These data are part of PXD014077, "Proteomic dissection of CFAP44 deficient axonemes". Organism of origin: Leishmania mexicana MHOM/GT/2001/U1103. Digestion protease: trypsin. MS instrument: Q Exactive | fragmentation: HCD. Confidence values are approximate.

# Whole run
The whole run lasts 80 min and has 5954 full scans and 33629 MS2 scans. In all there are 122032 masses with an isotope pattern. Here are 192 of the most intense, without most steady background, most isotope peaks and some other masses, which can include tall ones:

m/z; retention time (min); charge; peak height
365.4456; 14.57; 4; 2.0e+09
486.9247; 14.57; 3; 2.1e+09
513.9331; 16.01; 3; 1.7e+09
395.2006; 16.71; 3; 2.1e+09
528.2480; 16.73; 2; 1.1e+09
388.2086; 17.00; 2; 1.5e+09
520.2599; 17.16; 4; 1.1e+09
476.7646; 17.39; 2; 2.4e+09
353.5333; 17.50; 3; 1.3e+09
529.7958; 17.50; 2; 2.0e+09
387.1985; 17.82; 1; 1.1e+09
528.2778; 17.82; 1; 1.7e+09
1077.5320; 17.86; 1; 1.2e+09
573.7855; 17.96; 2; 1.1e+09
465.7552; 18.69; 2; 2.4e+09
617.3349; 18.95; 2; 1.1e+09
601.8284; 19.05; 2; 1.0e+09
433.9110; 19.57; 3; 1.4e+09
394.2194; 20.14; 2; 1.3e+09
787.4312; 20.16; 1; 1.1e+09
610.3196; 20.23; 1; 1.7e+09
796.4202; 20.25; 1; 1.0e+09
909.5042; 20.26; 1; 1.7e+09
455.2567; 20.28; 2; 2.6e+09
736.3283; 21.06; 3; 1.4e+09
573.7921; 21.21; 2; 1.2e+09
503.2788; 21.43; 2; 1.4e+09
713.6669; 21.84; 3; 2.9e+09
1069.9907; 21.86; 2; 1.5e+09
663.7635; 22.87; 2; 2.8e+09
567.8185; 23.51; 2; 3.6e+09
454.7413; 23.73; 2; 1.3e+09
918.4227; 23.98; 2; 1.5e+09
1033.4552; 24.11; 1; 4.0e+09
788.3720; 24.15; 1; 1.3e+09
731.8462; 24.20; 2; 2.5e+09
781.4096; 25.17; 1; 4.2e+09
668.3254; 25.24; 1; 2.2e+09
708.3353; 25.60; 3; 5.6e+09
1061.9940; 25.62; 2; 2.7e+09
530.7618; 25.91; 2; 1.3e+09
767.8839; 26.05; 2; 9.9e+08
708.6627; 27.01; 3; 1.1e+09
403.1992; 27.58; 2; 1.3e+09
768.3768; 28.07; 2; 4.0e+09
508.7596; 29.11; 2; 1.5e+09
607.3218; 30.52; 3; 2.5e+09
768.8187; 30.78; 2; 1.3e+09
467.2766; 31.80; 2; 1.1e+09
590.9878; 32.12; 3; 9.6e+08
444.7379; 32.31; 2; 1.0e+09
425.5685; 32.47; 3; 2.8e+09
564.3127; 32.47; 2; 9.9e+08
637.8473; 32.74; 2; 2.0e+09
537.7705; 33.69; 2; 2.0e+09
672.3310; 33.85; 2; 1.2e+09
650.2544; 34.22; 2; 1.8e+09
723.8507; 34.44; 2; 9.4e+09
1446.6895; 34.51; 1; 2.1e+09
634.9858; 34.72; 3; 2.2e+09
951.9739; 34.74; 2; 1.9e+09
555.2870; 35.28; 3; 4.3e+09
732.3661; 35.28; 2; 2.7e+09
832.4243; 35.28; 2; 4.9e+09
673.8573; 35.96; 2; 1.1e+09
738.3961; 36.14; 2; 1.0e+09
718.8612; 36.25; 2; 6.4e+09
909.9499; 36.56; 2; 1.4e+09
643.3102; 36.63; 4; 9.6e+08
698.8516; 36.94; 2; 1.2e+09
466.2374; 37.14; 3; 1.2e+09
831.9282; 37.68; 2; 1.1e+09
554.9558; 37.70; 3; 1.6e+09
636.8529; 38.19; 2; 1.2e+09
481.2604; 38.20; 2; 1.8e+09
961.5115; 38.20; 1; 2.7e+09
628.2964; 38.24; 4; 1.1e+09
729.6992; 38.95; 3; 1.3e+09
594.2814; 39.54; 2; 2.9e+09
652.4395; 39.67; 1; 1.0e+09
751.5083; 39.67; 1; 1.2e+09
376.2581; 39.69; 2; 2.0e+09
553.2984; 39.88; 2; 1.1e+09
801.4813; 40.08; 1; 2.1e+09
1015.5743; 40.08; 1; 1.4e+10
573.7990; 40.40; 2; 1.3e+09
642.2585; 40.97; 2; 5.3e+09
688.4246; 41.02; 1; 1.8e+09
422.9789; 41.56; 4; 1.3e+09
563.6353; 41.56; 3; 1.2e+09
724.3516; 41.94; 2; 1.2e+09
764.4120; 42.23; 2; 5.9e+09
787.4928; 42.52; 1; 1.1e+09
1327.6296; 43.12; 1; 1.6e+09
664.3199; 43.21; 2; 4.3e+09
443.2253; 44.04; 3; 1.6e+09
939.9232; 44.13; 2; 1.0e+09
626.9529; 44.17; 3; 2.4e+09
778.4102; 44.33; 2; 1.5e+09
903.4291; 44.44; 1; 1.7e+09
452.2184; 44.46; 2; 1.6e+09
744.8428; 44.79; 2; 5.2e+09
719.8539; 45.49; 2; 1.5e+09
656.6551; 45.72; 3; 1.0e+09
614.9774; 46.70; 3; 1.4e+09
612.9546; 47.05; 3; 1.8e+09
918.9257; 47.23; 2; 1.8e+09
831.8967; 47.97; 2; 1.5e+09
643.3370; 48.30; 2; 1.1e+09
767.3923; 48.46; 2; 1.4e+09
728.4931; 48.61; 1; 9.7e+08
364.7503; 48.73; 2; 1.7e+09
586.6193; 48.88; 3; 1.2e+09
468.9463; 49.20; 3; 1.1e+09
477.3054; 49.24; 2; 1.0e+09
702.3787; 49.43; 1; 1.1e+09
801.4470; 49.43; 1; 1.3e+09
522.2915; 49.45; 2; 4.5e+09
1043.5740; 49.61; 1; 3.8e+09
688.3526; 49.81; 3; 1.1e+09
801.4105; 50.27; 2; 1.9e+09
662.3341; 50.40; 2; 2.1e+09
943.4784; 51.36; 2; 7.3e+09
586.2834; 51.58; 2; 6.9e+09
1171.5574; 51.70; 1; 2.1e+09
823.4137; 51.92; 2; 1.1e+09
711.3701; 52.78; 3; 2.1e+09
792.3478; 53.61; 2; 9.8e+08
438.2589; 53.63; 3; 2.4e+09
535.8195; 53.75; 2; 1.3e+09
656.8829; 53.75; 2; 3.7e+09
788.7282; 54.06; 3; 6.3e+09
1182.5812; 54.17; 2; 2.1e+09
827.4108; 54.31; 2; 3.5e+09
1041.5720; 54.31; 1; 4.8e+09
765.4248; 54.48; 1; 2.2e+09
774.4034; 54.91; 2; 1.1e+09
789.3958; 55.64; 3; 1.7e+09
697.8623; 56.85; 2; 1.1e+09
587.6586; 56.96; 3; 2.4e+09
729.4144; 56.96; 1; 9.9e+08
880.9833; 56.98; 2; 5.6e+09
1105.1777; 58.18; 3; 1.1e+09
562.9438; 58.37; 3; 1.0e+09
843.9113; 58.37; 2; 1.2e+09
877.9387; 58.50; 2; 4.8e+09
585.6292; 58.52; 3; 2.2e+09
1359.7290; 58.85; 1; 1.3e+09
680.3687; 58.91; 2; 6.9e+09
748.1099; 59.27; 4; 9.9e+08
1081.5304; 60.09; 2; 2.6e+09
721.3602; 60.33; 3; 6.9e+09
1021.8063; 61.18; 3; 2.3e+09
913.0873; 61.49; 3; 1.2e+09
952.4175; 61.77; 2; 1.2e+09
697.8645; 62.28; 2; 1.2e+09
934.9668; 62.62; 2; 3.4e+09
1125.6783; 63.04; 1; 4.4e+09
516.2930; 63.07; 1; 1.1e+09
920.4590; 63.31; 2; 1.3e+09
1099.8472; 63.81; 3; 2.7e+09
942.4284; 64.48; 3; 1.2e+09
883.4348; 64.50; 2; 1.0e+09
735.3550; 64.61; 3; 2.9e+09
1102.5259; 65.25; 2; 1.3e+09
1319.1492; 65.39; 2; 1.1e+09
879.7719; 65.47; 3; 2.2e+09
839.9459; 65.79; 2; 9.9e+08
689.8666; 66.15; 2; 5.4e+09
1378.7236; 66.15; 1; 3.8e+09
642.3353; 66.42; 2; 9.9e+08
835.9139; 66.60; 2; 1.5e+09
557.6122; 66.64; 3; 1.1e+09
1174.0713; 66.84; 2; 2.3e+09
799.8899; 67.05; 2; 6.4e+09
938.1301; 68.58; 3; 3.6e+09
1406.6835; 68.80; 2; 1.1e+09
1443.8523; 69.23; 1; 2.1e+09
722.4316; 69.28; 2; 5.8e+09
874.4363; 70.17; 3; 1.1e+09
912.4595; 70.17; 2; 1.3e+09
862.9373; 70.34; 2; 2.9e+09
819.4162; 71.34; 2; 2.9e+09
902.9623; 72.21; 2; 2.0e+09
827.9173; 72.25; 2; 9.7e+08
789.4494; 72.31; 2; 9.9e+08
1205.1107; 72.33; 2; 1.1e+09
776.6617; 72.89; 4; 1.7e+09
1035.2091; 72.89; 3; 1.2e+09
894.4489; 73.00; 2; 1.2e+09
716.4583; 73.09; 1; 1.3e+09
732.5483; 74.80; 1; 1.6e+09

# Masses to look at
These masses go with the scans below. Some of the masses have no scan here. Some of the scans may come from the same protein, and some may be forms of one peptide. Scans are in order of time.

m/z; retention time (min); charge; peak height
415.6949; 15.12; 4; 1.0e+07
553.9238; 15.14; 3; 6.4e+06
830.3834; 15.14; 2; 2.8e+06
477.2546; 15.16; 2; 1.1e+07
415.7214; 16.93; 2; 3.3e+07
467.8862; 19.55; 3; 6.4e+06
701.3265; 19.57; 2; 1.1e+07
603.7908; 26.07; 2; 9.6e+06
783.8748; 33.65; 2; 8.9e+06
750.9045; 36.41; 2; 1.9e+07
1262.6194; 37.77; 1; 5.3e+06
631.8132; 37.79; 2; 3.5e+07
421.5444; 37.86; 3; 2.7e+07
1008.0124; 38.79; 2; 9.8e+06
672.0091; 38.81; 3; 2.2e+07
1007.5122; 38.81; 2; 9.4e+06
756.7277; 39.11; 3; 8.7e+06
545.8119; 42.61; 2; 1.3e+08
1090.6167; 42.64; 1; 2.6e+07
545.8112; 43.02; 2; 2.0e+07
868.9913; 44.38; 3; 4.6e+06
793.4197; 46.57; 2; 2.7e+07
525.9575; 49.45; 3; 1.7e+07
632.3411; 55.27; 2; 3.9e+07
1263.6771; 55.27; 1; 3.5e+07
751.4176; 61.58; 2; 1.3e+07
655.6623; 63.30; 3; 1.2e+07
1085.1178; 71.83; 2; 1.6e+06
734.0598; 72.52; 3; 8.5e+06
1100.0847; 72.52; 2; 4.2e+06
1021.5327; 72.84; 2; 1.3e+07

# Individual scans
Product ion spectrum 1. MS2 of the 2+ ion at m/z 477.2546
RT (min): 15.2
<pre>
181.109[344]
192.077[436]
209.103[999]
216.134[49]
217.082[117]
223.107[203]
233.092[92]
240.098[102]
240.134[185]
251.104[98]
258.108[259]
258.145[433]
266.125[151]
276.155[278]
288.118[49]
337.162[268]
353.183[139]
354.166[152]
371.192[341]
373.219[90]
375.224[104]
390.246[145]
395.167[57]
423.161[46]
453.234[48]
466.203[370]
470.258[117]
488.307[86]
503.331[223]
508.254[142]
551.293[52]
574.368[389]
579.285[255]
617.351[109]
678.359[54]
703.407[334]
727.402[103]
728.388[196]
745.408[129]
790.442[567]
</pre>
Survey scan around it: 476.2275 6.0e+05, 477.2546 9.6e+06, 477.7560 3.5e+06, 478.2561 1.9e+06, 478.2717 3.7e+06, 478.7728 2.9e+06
Peak identities: {"a2": 181.109, "b2": 209.103, "int QE-18": 240.098, "int QE": 258.108, "y2-18": 258.145, "int HQ": 266.125, "y2": 276.155, "b3": 337.162, "int QEL-18": 353.183, "int QEL": 371.192, "y3": 375.224, "int HQE": 395.167, "b4": 466.203, "int QELV": 470.258, "y4": 488.307, "int HQEL": 508.254, "a5": 551.293, "b5": 579.285, "y5": 617.351, "b6": 678.359, "y6-18": 727.402, "y6-17": 728.388, "y6": 745.408}
Leading candidate: AHQELVEK (confidence 0.99)

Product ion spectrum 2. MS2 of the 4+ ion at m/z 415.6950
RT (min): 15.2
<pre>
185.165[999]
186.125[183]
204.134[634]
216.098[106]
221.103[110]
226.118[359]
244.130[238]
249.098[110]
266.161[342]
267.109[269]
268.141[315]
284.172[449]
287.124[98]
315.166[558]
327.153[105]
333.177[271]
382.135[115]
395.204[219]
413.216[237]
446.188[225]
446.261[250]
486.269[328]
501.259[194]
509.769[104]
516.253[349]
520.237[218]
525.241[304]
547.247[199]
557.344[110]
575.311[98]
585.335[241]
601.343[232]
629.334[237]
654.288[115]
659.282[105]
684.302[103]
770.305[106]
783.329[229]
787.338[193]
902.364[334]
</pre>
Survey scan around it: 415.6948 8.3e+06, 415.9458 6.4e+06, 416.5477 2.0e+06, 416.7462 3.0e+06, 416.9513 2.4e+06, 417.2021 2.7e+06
Peak identities: {"a2": 185.165, "int SGA": 216.098, "y2-18": 266.161, "y2": 284.172, "int DEH": 382.135, "y3-18": 395.204, "y3": 413.216, "int SDKD": 446.188, "y5": 659.282, "y6-17": 770.305, "y6": 787.338, "y7": 902.364}
Leading candidate: VISGASDKDQMDEHK (confidence 0.90)

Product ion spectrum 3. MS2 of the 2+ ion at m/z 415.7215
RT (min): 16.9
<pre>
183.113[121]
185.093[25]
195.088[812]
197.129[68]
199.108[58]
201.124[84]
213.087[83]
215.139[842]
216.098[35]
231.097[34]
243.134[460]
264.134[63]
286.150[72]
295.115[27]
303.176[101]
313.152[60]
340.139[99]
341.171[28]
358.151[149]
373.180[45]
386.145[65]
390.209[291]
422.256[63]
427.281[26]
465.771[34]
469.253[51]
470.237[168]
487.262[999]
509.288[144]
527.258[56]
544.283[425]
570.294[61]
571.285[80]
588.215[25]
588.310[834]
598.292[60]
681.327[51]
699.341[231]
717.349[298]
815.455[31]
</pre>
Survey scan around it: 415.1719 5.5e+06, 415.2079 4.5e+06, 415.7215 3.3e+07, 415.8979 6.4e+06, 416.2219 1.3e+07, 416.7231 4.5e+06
Peak identities: {"int PS": 185.093, "int TP": 199.108, "int ET-18": 213.087, "a2": 215.139, "int SQ": 216.098, "int ET": 231.097, "b2": 243.134, "y2-17": 286.150, "y2": 303.176, "int PSQ": 313.152, "y3-17": 373.180, "y3": 390.209, "y4-18": 469.253, "y4-17": 470.237, "y4": 487.262, "y5-18": 570.294, "y5-17": 571.285, "y5": 588.310, "y6-18": 699.341, "y6": 717.349}
Leading candidate: LETPSQR (confidence 0.99)

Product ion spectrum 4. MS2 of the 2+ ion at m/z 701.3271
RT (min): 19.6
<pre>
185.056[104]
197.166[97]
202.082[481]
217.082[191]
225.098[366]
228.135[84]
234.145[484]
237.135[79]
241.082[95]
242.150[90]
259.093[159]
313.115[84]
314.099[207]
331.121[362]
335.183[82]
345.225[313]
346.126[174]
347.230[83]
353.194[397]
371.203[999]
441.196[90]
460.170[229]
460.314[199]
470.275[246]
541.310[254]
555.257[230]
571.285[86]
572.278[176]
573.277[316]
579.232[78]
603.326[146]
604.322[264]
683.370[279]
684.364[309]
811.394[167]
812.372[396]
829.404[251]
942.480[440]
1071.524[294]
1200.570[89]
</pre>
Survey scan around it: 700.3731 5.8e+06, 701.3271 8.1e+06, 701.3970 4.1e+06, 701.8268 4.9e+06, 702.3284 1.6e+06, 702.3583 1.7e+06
Peak identities: {"b2-17": 185.056, "b2": 202.082, "int SE": 217.082, "int HS": 225.098, "y2": 234.145, "int VH": 237.135, "int EE-18": 241.082, "int LQ": 242.150, "int EE": 259.093, "b3-18": 313.115, "b3-17": 314.099, "b3": 331.121, "int SEE": 346.126, "y3-18": 353.194, "y3": 371.203, "b4": 460.170, "y4": 470.275, "y5": 541.310, "y7-18": 811.394, "y7-17": 812.372, "y7": 829.404, "y8": 942.480, "y9": 1071.524, "y10": 1200.570}
Leading candidate: NSEELQC(+57.02)AVHSK (confidence 0.99)

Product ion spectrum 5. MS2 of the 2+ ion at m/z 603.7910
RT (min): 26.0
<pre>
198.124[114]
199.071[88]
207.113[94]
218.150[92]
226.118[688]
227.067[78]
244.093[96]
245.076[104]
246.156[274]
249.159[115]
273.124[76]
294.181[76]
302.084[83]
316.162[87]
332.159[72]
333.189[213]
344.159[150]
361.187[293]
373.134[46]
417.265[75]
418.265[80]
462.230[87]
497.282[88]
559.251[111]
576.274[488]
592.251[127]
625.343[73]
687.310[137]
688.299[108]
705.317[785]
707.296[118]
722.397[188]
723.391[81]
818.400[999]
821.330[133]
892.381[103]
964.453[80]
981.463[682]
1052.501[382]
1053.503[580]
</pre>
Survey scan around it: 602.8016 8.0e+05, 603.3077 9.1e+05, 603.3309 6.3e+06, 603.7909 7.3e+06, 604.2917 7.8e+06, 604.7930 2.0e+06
Peak identities: {"a3": 198.124, "b3": 226.118, "int EN": 244.093, "y2": 246.156, "y3-17": 316.162, "int PAY": 332.159, "y3": 333.189, "y6-18^2": 344.159, "int ENE": 373.134, "y4": 462.230, "y5-17": 559.251, "y5": 576.274, "y6-18": 687.310, "y6": 705.317, "y7": 818.400, "y8": 981.463, "y9": 1052.501}
Leading candidate: GPAYLENESAR (confidence 0.99)

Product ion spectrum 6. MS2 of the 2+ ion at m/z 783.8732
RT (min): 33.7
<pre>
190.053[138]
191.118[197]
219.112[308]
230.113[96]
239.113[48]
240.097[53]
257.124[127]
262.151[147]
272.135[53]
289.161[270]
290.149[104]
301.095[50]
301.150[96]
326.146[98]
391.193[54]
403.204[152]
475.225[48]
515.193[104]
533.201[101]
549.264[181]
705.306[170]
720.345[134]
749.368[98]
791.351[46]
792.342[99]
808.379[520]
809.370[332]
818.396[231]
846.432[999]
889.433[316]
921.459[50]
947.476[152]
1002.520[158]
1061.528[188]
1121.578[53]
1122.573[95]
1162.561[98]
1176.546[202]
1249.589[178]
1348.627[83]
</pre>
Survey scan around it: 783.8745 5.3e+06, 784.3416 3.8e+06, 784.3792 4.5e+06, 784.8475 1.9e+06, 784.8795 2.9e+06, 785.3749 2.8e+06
Peak identities: {"a2": 191.118, "b2": 219.112, "y2": 262.151, "b3-18": 272.135, "b3": 290.149, "b4": 391.193, "y5": 549.264, "y7": 749.368, "y8": 846.432, "y9": 947.476, "y10": 1061.528, "b12": 1176.546, "y13": 1348.627}
Leading candidate: FAATDNTPSLSAESR (confidence 0.99)
Probable second peptide in the scan: ASC(+57.02)SC(+57.02)LALTEADNR [z=2] - y2 289.161, y4 475.225, y7 818.396, y8 889.433, y9 1002.520, y11 1249.589

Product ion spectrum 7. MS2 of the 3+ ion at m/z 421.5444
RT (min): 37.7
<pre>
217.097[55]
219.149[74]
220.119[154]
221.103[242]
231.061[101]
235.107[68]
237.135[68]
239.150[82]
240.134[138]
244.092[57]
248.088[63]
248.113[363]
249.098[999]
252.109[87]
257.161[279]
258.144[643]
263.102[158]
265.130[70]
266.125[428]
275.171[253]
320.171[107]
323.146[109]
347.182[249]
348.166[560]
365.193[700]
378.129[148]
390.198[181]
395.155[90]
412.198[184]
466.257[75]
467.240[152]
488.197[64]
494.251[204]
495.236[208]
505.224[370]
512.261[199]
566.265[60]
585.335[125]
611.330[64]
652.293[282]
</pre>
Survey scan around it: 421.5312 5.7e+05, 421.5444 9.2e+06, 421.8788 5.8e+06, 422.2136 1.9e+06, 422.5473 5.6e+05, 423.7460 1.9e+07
Peak identities: {"int DD": 231.061, "int FD-28": 235.107, "int HV": 237.135, "int DQ": 244.092, "b2-18": 248.113, "b2-17": 249.098, "y2-18": 257.161, "y2-17": 258.144, "int FD": 263.102, "b2": 266.125, "y2": 275.171, "b3-18": 347.182, "b3-17": 348.166, "b3": 365.193, "int FDD": 378.129, "y3": 390.198, "y4-17": 488.197, "b4-18": 494.251, "b4-17": 495.236, "y4": 505.224, "b4": 512.261, "b5": 611.330, "y5": 652.293}
Leading candidate: QHVFVFDDQK (confidence 0.99)

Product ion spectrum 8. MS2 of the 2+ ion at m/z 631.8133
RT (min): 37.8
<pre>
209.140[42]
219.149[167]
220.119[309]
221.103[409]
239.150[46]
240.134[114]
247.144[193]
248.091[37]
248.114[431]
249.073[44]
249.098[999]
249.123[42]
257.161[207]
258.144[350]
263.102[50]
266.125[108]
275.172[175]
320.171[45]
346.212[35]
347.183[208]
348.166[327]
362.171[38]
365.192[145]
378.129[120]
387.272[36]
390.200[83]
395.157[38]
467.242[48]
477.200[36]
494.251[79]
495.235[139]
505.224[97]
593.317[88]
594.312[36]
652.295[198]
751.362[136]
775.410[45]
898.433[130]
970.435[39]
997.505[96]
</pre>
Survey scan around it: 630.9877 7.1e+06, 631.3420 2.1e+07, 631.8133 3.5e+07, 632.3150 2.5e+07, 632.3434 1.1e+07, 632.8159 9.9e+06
Same neutral mass as scan 7, at another charge and at about the same time. Recurring here: that scan's b2, b3, y2, y3, y4 and y5.
Peak identities: {"int VF-28": 219.149, "int VF": 247.144, "b2-18": 248.114, "b2-17": 249.098, "y2-18": 257.161, "y2-17": 258.144, "int FD": 263.102, "b2": 266.125, "y2": 275.172, "int VFV": 346.212, "b3-18": 347.183, "b3-17": 348.166, "int VFD": 362.171, "b3": 365.192, "int FDD": 378.129, "y3": 390.200, "int VFDD": 477.200, "b4-18": 494.251, "b4-17": 495.235, "y4": 505.224, "b5-18": 593.317, "b5-17": 594.312, "y5": 652.295, "y6": 751.362, "y7": 898.433, "b8-18": 970.435, "y8": 997.505}
Leading candidate: QHVFVFDDQK (confidence 0.99)

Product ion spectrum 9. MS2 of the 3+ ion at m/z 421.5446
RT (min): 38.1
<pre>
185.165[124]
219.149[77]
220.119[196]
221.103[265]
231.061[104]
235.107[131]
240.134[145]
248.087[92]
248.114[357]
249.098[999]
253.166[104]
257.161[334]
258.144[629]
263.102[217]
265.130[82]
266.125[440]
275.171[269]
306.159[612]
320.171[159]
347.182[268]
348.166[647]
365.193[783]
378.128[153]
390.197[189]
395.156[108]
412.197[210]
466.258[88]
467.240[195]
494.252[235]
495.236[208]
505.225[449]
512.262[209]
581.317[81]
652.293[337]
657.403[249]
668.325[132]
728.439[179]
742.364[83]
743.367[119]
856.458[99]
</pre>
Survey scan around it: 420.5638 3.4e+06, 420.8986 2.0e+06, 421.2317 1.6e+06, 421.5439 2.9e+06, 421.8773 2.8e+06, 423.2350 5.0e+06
Same neutral mass as scan 8, in a different charge state and at about the same time. Recurring here: that scan's b2, b3, y2, y3, y4 and y5.
Peak identities: {"int DD": 231.061, "int FD-28": 235.107, "b2-18": 248.114, "b2-17": 249.098, "y2-18": 257.161, "y2-17": 258.144, "int FD": 263.102, "b2": 266.125, "y2": 275.171, "b3-18": 347.182, "b3-17": 348.166, "b3": 365.193, "int FDD": 378.128, "y3": 390.197, "b4-18": 494.252, "b4-17": 495.236, "y4": 505.225, "b4": 512.262, "y5": 652.293}
Leading candidate: QHVFVFDDQK (confidence 0.99)

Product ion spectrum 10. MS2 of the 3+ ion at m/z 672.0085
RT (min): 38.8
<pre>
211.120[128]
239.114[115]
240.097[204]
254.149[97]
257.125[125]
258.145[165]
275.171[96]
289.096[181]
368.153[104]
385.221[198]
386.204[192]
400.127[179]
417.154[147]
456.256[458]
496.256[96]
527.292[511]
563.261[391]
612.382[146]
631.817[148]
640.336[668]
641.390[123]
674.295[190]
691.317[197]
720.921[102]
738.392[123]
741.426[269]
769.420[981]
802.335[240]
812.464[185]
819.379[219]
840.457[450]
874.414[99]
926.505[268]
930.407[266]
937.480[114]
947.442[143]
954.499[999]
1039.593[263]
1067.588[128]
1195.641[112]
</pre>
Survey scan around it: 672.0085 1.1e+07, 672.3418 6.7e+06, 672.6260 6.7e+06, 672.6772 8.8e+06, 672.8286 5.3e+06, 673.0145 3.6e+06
Peak identities: {"b2-17": 211.120, "int QQ": 257.125, "y2-17": 258.145, "y2": 275.171, "int QC(+57.02)": 289.096, "y3-18": 385.221, "y3-17": 386.204, "int QQC(+57.02)": 417.154, "b4": 456.256, "b5": 527.292, "y4": 563.261, "y5-17": 674.295, "y5": 691.317, "a7": 741.426, "b7": 769.420, "a8": 812.464, "y6": 819.379, "b8": 840.457, "a9": 926.505, "y7-17": 930.407, "b9-17": 937.480, "y7": 947.442, "b9": 954.499, "a10": 1039.593, "b10": 1067.588, "b11": 1195.641}
Leading candidate: ARLDALEANLQQQC(+57.02)QQK (confidence 0.99)

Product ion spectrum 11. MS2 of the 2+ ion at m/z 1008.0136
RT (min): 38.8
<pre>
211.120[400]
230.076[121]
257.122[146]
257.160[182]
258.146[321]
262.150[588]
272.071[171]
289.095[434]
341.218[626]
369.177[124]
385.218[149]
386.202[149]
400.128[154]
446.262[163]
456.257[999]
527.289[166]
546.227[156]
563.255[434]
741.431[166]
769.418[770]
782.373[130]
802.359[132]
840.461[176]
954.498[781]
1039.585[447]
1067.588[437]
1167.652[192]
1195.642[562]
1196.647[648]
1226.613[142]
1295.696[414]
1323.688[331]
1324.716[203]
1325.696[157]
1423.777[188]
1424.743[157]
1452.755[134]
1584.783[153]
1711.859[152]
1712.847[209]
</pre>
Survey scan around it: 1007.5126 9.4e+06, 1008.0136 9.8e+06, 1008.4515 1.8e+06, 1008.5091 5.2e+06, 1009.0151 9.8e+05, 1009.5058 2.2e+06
Peak identities: {"b2-17": 211.120, "int QQ": 257.122, "y2-18": 257.160, "y2-17": 258.146, "int QC(+57.02)": 289.095, "y3-18": 385.218, "y3-17": 386.202, "b4": 456.257, "b5": 527.289, "y4-17": 546.227, "y4": 563.255, "b7": 769.418, "y6-17": 802.359, "b8": 840.461, "b9": 954.498, "a10": 1039.585, "b10": 1067.588, "a11": 1167.652, "b11": 1195.642, "b11 13C": 1196.647, "a12": 1295.696, "b12": 1323.688}
Leading candidate: ARLDALEANLQQQC(+57.02)QQK at M+1 (confidence 0.98)

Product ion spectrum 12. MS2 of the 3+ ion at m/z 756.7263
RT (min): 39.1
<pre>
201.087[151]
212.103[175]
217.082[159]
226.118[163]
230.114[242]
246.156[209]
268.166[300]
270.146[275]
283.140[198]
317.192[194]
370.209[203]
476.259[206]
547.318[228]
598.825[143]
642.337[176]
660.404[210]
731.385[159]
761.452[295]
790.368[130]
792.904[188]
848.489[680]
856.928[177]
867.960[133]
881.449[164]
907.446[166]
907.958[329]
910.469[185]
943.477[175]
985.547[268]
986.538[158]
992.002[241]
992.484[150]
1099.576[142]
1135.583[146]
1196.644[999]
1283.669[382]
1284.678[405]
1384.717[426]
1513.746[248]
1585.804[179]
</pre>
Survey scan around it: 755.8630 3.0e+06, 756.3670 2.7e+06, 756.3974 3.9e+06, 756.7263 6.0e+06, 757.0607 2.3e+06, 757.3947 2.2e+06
Peak identities: {"int AE": 201.087, "int PN": 212.103, "int ATG": 230.114, "b3-18": 268.166, "int PAT": 270.146, "y5": 547.318, "y11^2": 598.825, "y12^2": 642.337, "y6": 660.404, "y7": 761.452, "y15^2": 792.904, "y8": 848.489, "y17^2": 856.928, "y18^2": 907.446, "y9": 985.547, "y10": 1099.576, "y11": 1196.644, "y12": 1283.669, "y12 13C": 1284.678, "y13": 1384.717, "y14": 1513.746}
Leading candidate: ATLPATGAAETSPNHSTLSTALR at M+1 (confidence 0.99)

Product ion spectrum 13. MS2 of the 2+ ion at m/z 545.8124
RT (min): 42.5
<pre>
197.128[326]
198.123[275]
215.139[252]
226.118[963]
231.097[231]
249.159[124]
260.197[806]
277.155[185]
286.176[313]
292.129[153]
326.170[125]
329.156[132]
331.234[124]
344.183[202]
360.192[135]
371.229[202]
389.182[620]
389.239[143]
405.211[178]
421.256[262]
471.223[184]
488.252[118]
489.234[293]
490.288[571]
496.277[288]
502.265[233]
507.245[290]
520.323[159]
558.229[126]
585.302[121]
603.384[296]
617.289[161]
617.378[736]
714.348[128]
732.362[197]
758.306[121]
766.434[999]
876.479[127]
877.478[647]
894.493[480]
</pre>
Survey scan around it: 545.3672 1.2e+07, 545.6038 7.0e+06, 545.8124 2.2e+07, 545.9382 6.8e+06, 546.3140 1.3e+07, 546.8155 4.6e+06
Peak identities: {"b2": 197.128, "int PQ-28": 198.123, "int IT": 215.139, "int PQ": 226.118, "int TE": 231.097, "int YI-28": 249.159, "y2": 260.197, "int YI": 277.155, "int QY": 292.129, "int ITE-18": 326.170, "int ITE": 344.183, "y3-18": 371.229, "int PQY": 389.182, "y3": 389.239, "int QYI": 405.211, "b4-17": 471.223, "b4": 488.252, "y4": 490.288, "y8^2": 496.277, "int PQYI": 502.265, "int YITE": 507.245, "y6": 766.434, "y7-18": 876.479, "y7": 894.493}
Leading candidate: VPQYITEIK (confidence 0.99)

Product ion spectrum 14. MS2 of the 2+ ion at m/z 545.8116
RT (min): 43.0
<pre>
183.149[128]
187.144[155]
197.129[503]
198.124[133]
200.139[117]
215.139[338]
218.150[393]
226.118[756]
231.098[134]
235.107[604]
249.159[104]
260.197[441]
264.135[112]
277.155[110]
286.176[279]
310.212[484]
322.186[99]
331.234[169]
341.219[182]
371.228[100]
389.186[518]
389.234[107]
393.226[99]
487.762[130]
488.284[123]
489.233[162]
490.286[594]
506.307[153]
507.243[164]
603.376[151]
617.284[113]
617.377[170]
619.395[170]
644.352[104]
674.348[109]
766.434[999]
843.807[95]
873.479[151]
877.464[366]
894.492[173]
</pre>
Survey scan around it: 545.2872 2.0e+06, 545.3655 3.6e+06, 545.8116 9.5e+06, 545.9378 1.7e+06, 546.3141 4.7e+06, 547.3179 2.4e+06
The same precursor as scan 13 and at about the same time. Recurring here: that scan's b2, y2, y4, y6 and y7.
Peak identities: {"b2": 197.129, "y2": 260.197, "y3-18": 371.228, "y8-17^2": 487.762, "y4": 490.286, "int YITE": 507.243, "y5": 603.376, "y6": 766.434, "y7-17": 877.464, "y7": 894.492}
Leading candidate: VPQYITEIK (confidence 0.99)

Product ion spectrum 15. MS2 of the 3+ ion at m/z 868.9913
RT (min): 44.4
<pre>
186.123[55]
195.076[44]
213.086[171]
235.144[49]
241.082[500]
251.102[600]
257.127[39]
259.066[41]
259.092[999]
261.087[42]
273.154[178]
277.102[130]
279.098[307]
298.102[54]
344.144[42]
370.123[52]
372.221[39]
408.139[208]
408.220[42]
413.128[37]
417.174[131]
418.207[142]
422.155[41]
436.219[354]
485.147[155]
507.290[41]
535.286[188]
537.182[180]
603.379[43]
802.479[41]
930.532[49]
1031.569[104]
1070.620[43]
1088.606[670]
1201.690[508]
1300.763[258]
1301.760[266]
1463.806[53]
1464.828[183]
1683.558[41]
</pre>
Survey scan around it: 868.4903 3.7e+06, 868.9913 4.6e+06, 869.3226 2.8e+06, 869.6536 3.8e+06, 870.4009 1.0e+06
Peak identities: none
Leading candidate: unknown

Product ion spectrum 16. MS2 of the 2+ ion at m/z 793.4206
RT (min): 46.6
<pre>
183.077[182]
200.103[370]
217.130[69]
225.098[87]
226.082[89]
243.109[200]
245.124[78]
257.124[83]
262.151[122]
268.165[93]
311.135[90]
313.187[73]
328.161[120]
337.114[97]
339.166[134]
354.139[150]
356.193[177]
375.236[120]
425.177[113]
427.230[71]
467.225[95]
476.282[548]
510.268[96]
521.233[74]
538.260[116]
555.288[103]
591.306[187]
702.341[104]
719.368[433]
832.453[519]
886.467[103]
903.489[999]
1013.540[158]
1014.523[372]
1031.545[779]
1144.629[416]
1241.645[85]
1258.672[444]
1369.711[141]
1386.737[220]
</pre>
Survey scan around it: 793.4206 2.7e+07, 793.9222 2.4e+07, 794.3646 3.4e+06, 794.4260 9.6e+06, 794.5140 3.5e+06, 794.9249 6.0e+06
Peak identities: {"b2-17": 183.077, "b2": 200.103, "int QN": 243.109, "y2-17": 245.124, "int QQ": 257.124, "y2": 262.151, "b3-17": 311.135, "int LQA": 313.187, "b3": 328.161, "int QNL": 356.193, "y3": 375.236, "b4-17": 425.177, "int NLQA": 427.230, "y4": 476.282, "b5-17": 538.260, "b5": 555.288, "y5": 591.306, "y6-17": 702.341, "y6": 719.368, "y7": 832.453, "y8-17": 886.467, "y8": 903.489, "y9-18": 1013.540, "y9-17": 1014.523, "y9": 1031.545, "y10": 1144.629, "y11-17": 1241.645, "y11": 1258.672, "y12-17": 1369.711, "y12": 1386.737}
Leading candidate: AQQNLQALQDTLSR (confidence 0.99)

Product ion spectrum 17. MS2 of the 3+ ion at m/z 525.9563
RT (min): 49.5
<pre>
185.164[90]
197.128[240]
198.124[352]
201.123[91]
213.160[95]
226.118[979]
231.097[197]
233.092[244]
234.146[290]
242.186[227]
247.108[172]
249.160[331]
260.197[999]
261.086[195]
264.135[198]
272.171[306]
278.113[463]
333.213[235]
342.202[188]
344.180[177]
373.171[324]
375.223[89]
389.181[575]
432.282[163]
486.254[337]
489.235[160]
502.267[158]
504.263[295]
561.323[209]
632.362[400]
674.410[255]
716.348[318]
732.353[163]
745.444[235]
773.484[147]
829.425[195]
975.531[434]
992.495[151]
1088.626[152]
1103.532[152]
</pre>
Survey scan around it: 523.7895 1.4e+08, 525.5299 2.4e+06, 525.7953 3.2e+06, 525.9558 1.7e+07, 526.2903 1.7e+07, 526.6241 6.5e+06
Against scan 13, the neutral mass is about 485.24 Da heavier. The peaks in common include scan 13's b2 and y2. Moved by the same mass: scan 13's y4 to 975.531 (y8 here).
Peak identities: {"b2": 197.128, "y2-18": 242.186, "y2": 260.197, "int ITE": 344.180, "int KED": 373.171, "y3": 375.223, "int PQY": 389.181, "y4-18": 486.254, "int PQYI": 502.267, "y4": 504.263, "y5": 632.362, "int PQYITE": 732.353, "y6": 745.444, "y8": 975.531, "y9": 1088.626}
Leading candidate: VPQYITEIKEDIK (confidence 0.90)

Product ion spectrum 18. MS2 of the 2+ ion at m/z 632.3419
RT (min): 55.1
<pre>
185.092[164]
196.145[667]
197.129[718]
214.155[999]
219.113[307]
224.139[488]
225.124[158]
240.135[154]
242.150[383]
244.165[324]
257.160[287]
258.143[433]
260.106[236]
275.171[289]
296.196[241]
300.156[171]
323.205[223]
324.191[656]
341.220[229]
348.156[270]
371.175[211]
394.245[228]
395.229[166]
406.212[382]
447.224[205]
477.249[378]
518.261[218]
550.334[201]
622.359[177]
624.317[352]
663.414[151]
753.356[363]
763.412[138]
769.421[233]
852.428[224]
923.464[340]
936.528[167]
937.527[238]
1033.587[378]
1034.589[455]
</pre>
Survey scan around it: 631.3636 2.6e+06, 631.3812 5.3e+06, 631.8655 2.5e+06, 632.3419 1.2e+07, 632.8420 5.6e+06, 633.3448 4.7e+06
Peak identities: {"a2": 214.155, "int FA": 219.113, "b2-18": 224.139, "b2-17": 225.124, "b2": 242.150, "y2-18": 257.160, "y2-17": 258.143, "int MQ": 260.106, "y2": 275.171, "int AVE": 300.156, "b3-18": 323.205, "b3-17": 324.191, "b3": 341.220, "int EFA": 348.156, "b4-18": 394.245, "b4-17": 395.229, "y3": 406.212, "int AVEF": 447.224, "y4": 477.249, "b6-18": 622.359, "y5": 624.317, "y6": 753.356, "b7-18": 769.421, "y7": 852.428, "y8": 923.464}
Leading candidate: QLVAVEFAMQK (confidence 0.99)

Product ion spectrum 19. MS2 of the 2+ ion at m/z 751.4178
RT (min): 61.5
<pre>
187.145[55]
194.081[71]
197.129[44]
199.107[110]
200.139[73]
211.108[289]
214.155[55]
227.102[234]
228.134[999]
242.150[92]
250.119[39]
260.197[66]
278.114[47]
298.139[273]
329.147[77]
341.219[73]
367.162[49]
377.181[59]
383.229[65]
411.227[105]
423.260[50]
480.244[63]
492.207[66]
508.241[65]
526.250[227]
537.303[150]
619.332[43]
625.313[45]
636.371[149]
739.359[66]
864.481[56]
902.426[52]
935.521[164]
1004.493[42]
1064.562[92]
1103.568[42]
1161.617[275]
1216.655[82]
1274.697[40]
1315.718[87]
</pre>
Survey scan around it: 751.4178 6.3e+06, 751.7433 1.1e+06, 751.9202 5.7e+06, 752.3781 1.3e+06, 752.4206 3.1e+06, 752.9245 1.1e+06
Peak identities: {"int PE-28": 199.107, "a2": 200.139, "b2-17": 211.108, "int QL-28": 214.155, "int PE": 227.102, "b2": 228.134, "int QL": 242.150, "int NY-28": 250.119, "y2": 260.197, "int NY": 278.114, "int PEA": 298.139, "int DVN": 329.147, "b3": 341.219, "int VNY": 377.181, "int LPEA": 411.227, "y3": 423.260, "int DVNY": 492.207, "int PEAID": 526.250, "y4": 537.303, "y5": 636.371, "y7": 864.481, "y8": 935.521, "y9": 1064.562, "y10": 1161.617, "y11": 1274.697}
Leading candidate: VQLPEAIDVNYLK (confidence 0.99)

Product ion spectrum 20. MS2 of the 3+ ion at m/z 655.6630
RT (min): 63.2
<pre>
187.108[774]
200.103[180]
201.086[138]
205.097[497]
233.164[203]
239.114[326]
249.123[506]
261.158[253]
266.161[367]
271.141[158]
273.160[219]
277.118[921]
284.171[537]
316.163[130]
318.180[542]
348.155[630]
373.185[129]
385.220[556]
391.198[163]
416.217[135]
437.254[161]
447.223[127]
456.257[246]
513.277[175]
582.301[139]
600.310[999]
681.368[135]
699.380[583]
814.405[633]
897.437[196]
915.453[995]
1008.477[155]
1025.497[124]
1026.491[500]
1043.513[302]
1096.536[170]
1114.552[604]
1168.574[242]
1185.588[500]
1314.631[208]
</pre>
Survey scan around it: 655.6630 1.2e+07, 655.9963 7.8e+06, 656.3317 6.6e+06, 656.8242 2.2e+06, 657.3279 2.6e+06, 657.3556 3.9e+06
Peak identities: {"b2": 187.108, "int AQ": 200.103, "int EA": 201.086, "int FG": 205.097, "int LF-28": 233.164, "int TH": 239.114, "int FE-28": 249.123, "int LF": 261.158, "y2-18": 266.161, "int AAQ": 271.141, "int FE": 277.118, "y2": 284.171, "b3-18": 316.163, "int FGL": 318.180, "int FEA": 348.155, "b4-18": 373.185, "y3": 385.220, "b4": 391.198, "int VSQT": 416.217, "int GLFE": 447.223, "y4": 513.277, "y5-18": 582.301, "y5": 600.310, "y6-18": 681.368, "y6": 699.380, "y7": 814.405, "y8-18": 897.437, "y8": 915.453, "y9-18": 1025.497, "y9-17": 1026.491, "y9": 1043.513, "y10-18": 1096.536, "y10": 1114.552, "y11": 1185.588, "y12": 1314.631}
Leading candidate: SVFGLFEAAQTDVSQTHK (confidence 0.99)

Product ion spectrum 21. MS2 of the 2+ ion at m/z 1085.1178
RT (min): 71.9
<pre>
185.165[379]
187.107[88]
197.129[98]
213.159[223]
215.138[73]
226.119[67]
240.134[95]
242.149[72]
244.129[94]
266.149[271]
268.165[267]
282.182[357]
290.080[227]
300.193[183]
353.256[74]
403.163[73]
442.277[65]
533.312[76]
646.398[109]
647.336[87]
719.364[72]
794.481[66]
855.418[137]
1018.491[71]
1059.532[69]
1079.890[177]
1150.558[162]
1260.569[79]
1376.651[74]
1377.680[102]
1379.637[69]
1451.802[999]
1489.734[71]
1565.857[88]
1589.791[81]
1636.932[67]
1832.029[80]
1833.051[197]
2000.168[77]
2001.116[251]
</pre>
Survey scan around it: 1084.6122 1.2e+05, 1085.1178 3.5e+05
Peak identities: {"int APA": 240.134, "b3": 266.149, "int APV": 268.165, "int ALP": 282.182, "y4": 442.277, "b6": 533.312, "y8": 794.481, "y15": 1451.802, "y19": 1832.029, "y21": 2000.168}
Leading candidate: APPAPVALPSPFASAPAALPAVR at M+1 (confidence 0.60)

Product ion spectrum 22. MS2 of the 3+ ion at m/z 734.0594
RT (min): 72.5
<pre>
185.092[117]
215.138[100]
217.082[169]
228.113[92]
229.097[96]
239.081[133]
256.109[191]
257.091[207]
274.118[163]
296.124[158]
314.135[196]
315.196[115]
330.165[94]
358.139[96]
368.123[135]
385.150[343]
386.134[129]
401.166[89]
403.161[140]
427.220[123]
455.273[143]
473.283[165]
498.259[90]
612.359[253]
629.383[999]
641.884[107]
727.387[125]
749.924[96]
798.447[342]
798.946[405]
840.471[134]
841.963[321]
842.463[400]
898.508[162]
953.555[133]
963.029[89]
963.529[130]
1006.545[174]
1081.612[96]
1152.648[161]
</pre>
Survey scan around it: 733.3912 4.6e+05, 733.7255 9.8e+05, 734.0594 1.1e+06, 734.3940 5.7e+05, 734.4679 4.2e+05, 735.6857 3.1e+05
Peak identities: {"int SP": 185.092, "int SE": 217.082, "b2-18": 256.109, "b2": 274.118, "int PSE-18": 296.124, "int PSE": 314.135, "y5^2": 315.196, "int SEI": 330.165, "b3-18": 385.150, "int SPSE": 401.166, "b3": 403.161, "int EISP": 427.220, "int GLQR": 455.273, "int PSELA": 498.259, "y5-17": 612.359, "y5": 629.383, "y11^2": 641.884, "precursor-18^3": 727.387, "y13^2": 749.924, "y14^2": 798.447, "y14^2 13C": 798.946, "y7-17": 840.471, "y15^2": 841.963, "y15^2 13C": 842.463, "y16^2": 898.508, "y8-17": 953.555, "y17^2": 963.029, "y17^2 13C": 963.529, "y18^2": 1006.545, "y9-17": 1081.612, "y10-17": 1152.648}
Leading candidate: WSEISPSELAQLLDGLQRR at M+2 (confidence 0.90)

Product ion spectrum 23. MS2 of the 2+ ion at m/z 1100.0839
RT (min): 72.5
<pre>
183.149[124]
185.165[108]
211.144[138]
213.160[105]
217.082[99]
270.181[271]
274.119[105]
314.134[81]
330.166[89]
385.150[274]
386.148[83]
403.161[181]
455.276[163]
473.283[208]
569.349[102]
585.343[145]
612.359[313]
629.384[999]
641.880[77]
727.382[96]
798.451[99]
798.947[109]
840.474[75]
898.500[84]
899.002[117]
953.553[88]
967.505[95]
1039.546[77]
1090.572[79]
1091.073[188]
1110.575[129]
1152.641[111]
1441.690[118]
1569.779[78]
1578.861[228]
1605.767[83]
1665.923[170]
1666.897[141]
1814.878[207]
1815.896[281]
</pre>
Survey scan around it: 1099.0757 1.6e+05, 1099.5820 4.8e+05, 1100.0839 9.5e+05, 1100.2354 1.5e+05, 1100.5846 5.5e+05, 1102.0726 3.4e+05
Peak identities: {"int SE": 217.082, "b2": 274.119, "int PSE": 314.134, "int SEI": 330.166, "b3-18": 385.150, "b3": 403.161, "int GLQR": 455.276, "y10^2": 585.343, "y5-17": 612.359, "y5": 629.384, "y11^2": 641.880, "y6-17": 727.382, "y14^2": 798.451, "y14^2 13C": 798.947, "y7-17": 840.474, "y16^2": 898.500, "y16^2 13C": 899.002, "y8-17": 953.553, "precursor-18^2": 1090.572, "precursor-17^2": 1091.073, "y10-17": 1152.641, "b14": 1569.779, "y14-17": 1578.861}
Leading candidate: WSEISPSELAQLLDGLQRR at M+1 (confidence 0.90)

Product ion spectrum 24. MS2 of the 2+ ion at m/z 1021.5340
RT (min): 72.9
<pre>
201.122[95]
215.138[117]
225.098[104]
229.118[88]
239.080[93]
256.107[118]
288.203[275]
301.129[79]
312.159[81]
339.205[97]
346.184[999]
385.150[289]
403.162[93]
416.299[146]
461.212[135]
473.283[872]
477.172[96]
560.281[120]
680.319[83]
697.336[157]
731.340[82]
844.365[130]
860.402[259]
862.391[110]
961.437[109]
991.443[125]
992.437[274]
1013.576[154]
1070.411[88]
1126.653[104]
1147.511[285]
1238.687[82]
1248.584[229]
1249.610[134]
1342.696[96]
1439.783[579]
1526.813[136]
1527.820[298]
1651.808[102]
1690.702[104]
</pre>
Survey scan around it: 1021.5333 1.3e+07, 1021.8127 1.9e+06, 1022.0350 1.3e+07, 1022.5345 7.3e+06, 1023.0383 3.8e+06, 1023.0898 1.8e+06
Peak identities: {"b2-18": 256.107, "b3-18": 385.150, "b3": 403.162, "y4": 473.283, "y9": 1013.576, "y10": 1126.653, "y11-17": 1238.687, "y13": 1439.783, "y14": 1526.813}
Leading candidate: WSEISPSELAQLLDGLQR (confidence 0.90)

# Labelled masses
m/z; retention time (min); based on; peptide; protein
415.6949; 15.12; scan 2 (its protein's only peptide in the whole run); VISGASDKDQMDEHK; TFIIS N-terminal domain-containing protein (E9AVN3) (rests on one peptide)
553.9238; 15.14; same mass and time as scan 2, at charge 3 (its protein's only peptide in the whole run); VISGASDKDQMDEHK; TFIIS N-terminal domain-containing protein (E9AVN3) (rests on one peptide)
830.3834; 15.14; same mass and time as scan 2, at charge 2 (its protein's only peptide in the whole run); VISGASDKDQMDEHK; TFIIS N-terminal domain-containing protein (E9AVN3) (rests on one peptide)
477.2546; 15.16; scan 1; AHQELVEK; Enkurin domain-containing protein (E9AWK0)
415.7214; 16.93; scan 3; LETPSQR; Enkurin domain-containing protein (E9AWK0)
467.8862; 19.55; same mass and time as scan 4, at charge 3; NSEELQC(+57.02)AVHSK; Uncharacterized protein (E9B0Y3)
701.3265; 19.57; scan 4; NSEELQC(+57.02)AVHSK; Uncharacterized protein (E9B0Y3)
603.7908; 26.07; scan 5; GPAYLENESAR; protein disulfide-isomerase (E9AY45)
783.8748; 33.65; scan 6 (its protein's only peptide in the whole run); FAATDNTPSLSAESR; Uncharacterized protein (E9AQY6) (rests on one peptide)
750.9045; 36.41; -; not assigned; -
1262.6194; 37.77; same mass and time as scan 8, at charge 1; QHVFVFDDQK; Enkurin domain-containing protein (E9AWK0)
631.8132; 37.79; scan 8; QHVFVFDDQK; Enkurin domain-containing protein (E9AWK0)
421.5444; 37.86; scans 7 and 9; QHVFVFDDQK; Enkurin domain-containing protein (E9AWK0)
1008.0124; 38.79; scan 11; ARLDALEANLQQQC(+57.02)QQK at M+1; Uncharacterized protein (E9B0Y3)
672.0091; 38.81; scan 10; ARLDALEANLQQQC(+57.02)QQK; Uncharacterized protein (E9B0Y3)
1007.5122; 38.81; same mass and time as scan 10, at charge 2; ARLDALEANLQQQC(+57.02)QQK; Uncharacterized protein (E9B0Y3)
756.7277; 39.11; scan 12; ATLPATGAAETSPNHSTLSTALR at M+1; Uncharacterized protein (E9B0Y3)
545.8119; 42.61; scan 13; VPQYITEIK; Enkurin domain-containing protein (E9AWK0)
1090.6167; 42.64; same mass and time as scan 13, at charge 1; VPQYITEIK; Enkurin domain-containing protein (E9AWK0)
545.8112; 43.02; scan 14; VPQYITEIK; Enkurin domain-containing protein (E9AWK0)
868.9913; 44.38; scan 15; not assigned; -
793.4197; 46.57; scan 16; AQQNLQALQDTLSR; Uncharacterized protein (E9B0Y3)
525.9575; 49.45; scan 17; VPQYITEIKEDIK; Enkurin domain-containing protein (E9AWK0)
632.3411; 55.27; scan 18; QLVAVEFAMQK; Enkurin domain-containing protein (E9AWK0)
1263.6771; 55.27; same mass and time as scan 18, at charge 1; QLVAVEFAMQK; Enkurin domain-containing protein (E9AWK0)
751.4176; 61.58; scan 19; VQLPEAIDVNYLK; Uncharacterized protein (E9B0Y3)
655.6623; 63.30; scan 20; SVFGLFEAAQTDVSQTHK; Uncharacterized protein (E9B0Y3)
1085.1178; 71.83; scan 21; APPAPVALPSPFASAPAALPAVR at M+1 (uncertain); Uncharacterized protein (E9B0Y3), if the peptide is right
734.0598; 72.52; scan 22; WSEISPSELAQLLDGLQRR at M+2; Enkurin domain-containing protein (E9AWK0)
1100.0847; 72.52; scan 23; WSEISPSELAQLLDGLQRR at M+1; Enkurin domain-containing protein (E9AWK0)
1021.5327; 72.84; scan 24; WSEISPSELAQLLDGLQR; Enkurin domain-containing protein (E9AWK0)

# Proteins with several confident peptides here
- Scans 1, 3, 7, 8, 9, 13, 14, 17, 18, 22, 23 and 24: 8 peptides of Enkurin domain-containing protein (LMXM_24_0100, E9AWK0). These scans cover residues 175-187, 207-225, 241-266 and 270-279 of its 279 residues.
- Scans 4, 10, 11, 12, 16, 19 and 20: 6 peptides of Uncharacterized protein (LMXM_29_2100, E9B0Y3). These scans cover residues 96-118, 400-411, 470-487, 502-532 and 618-630 of its 635 residues. Scan 21 may belong here too.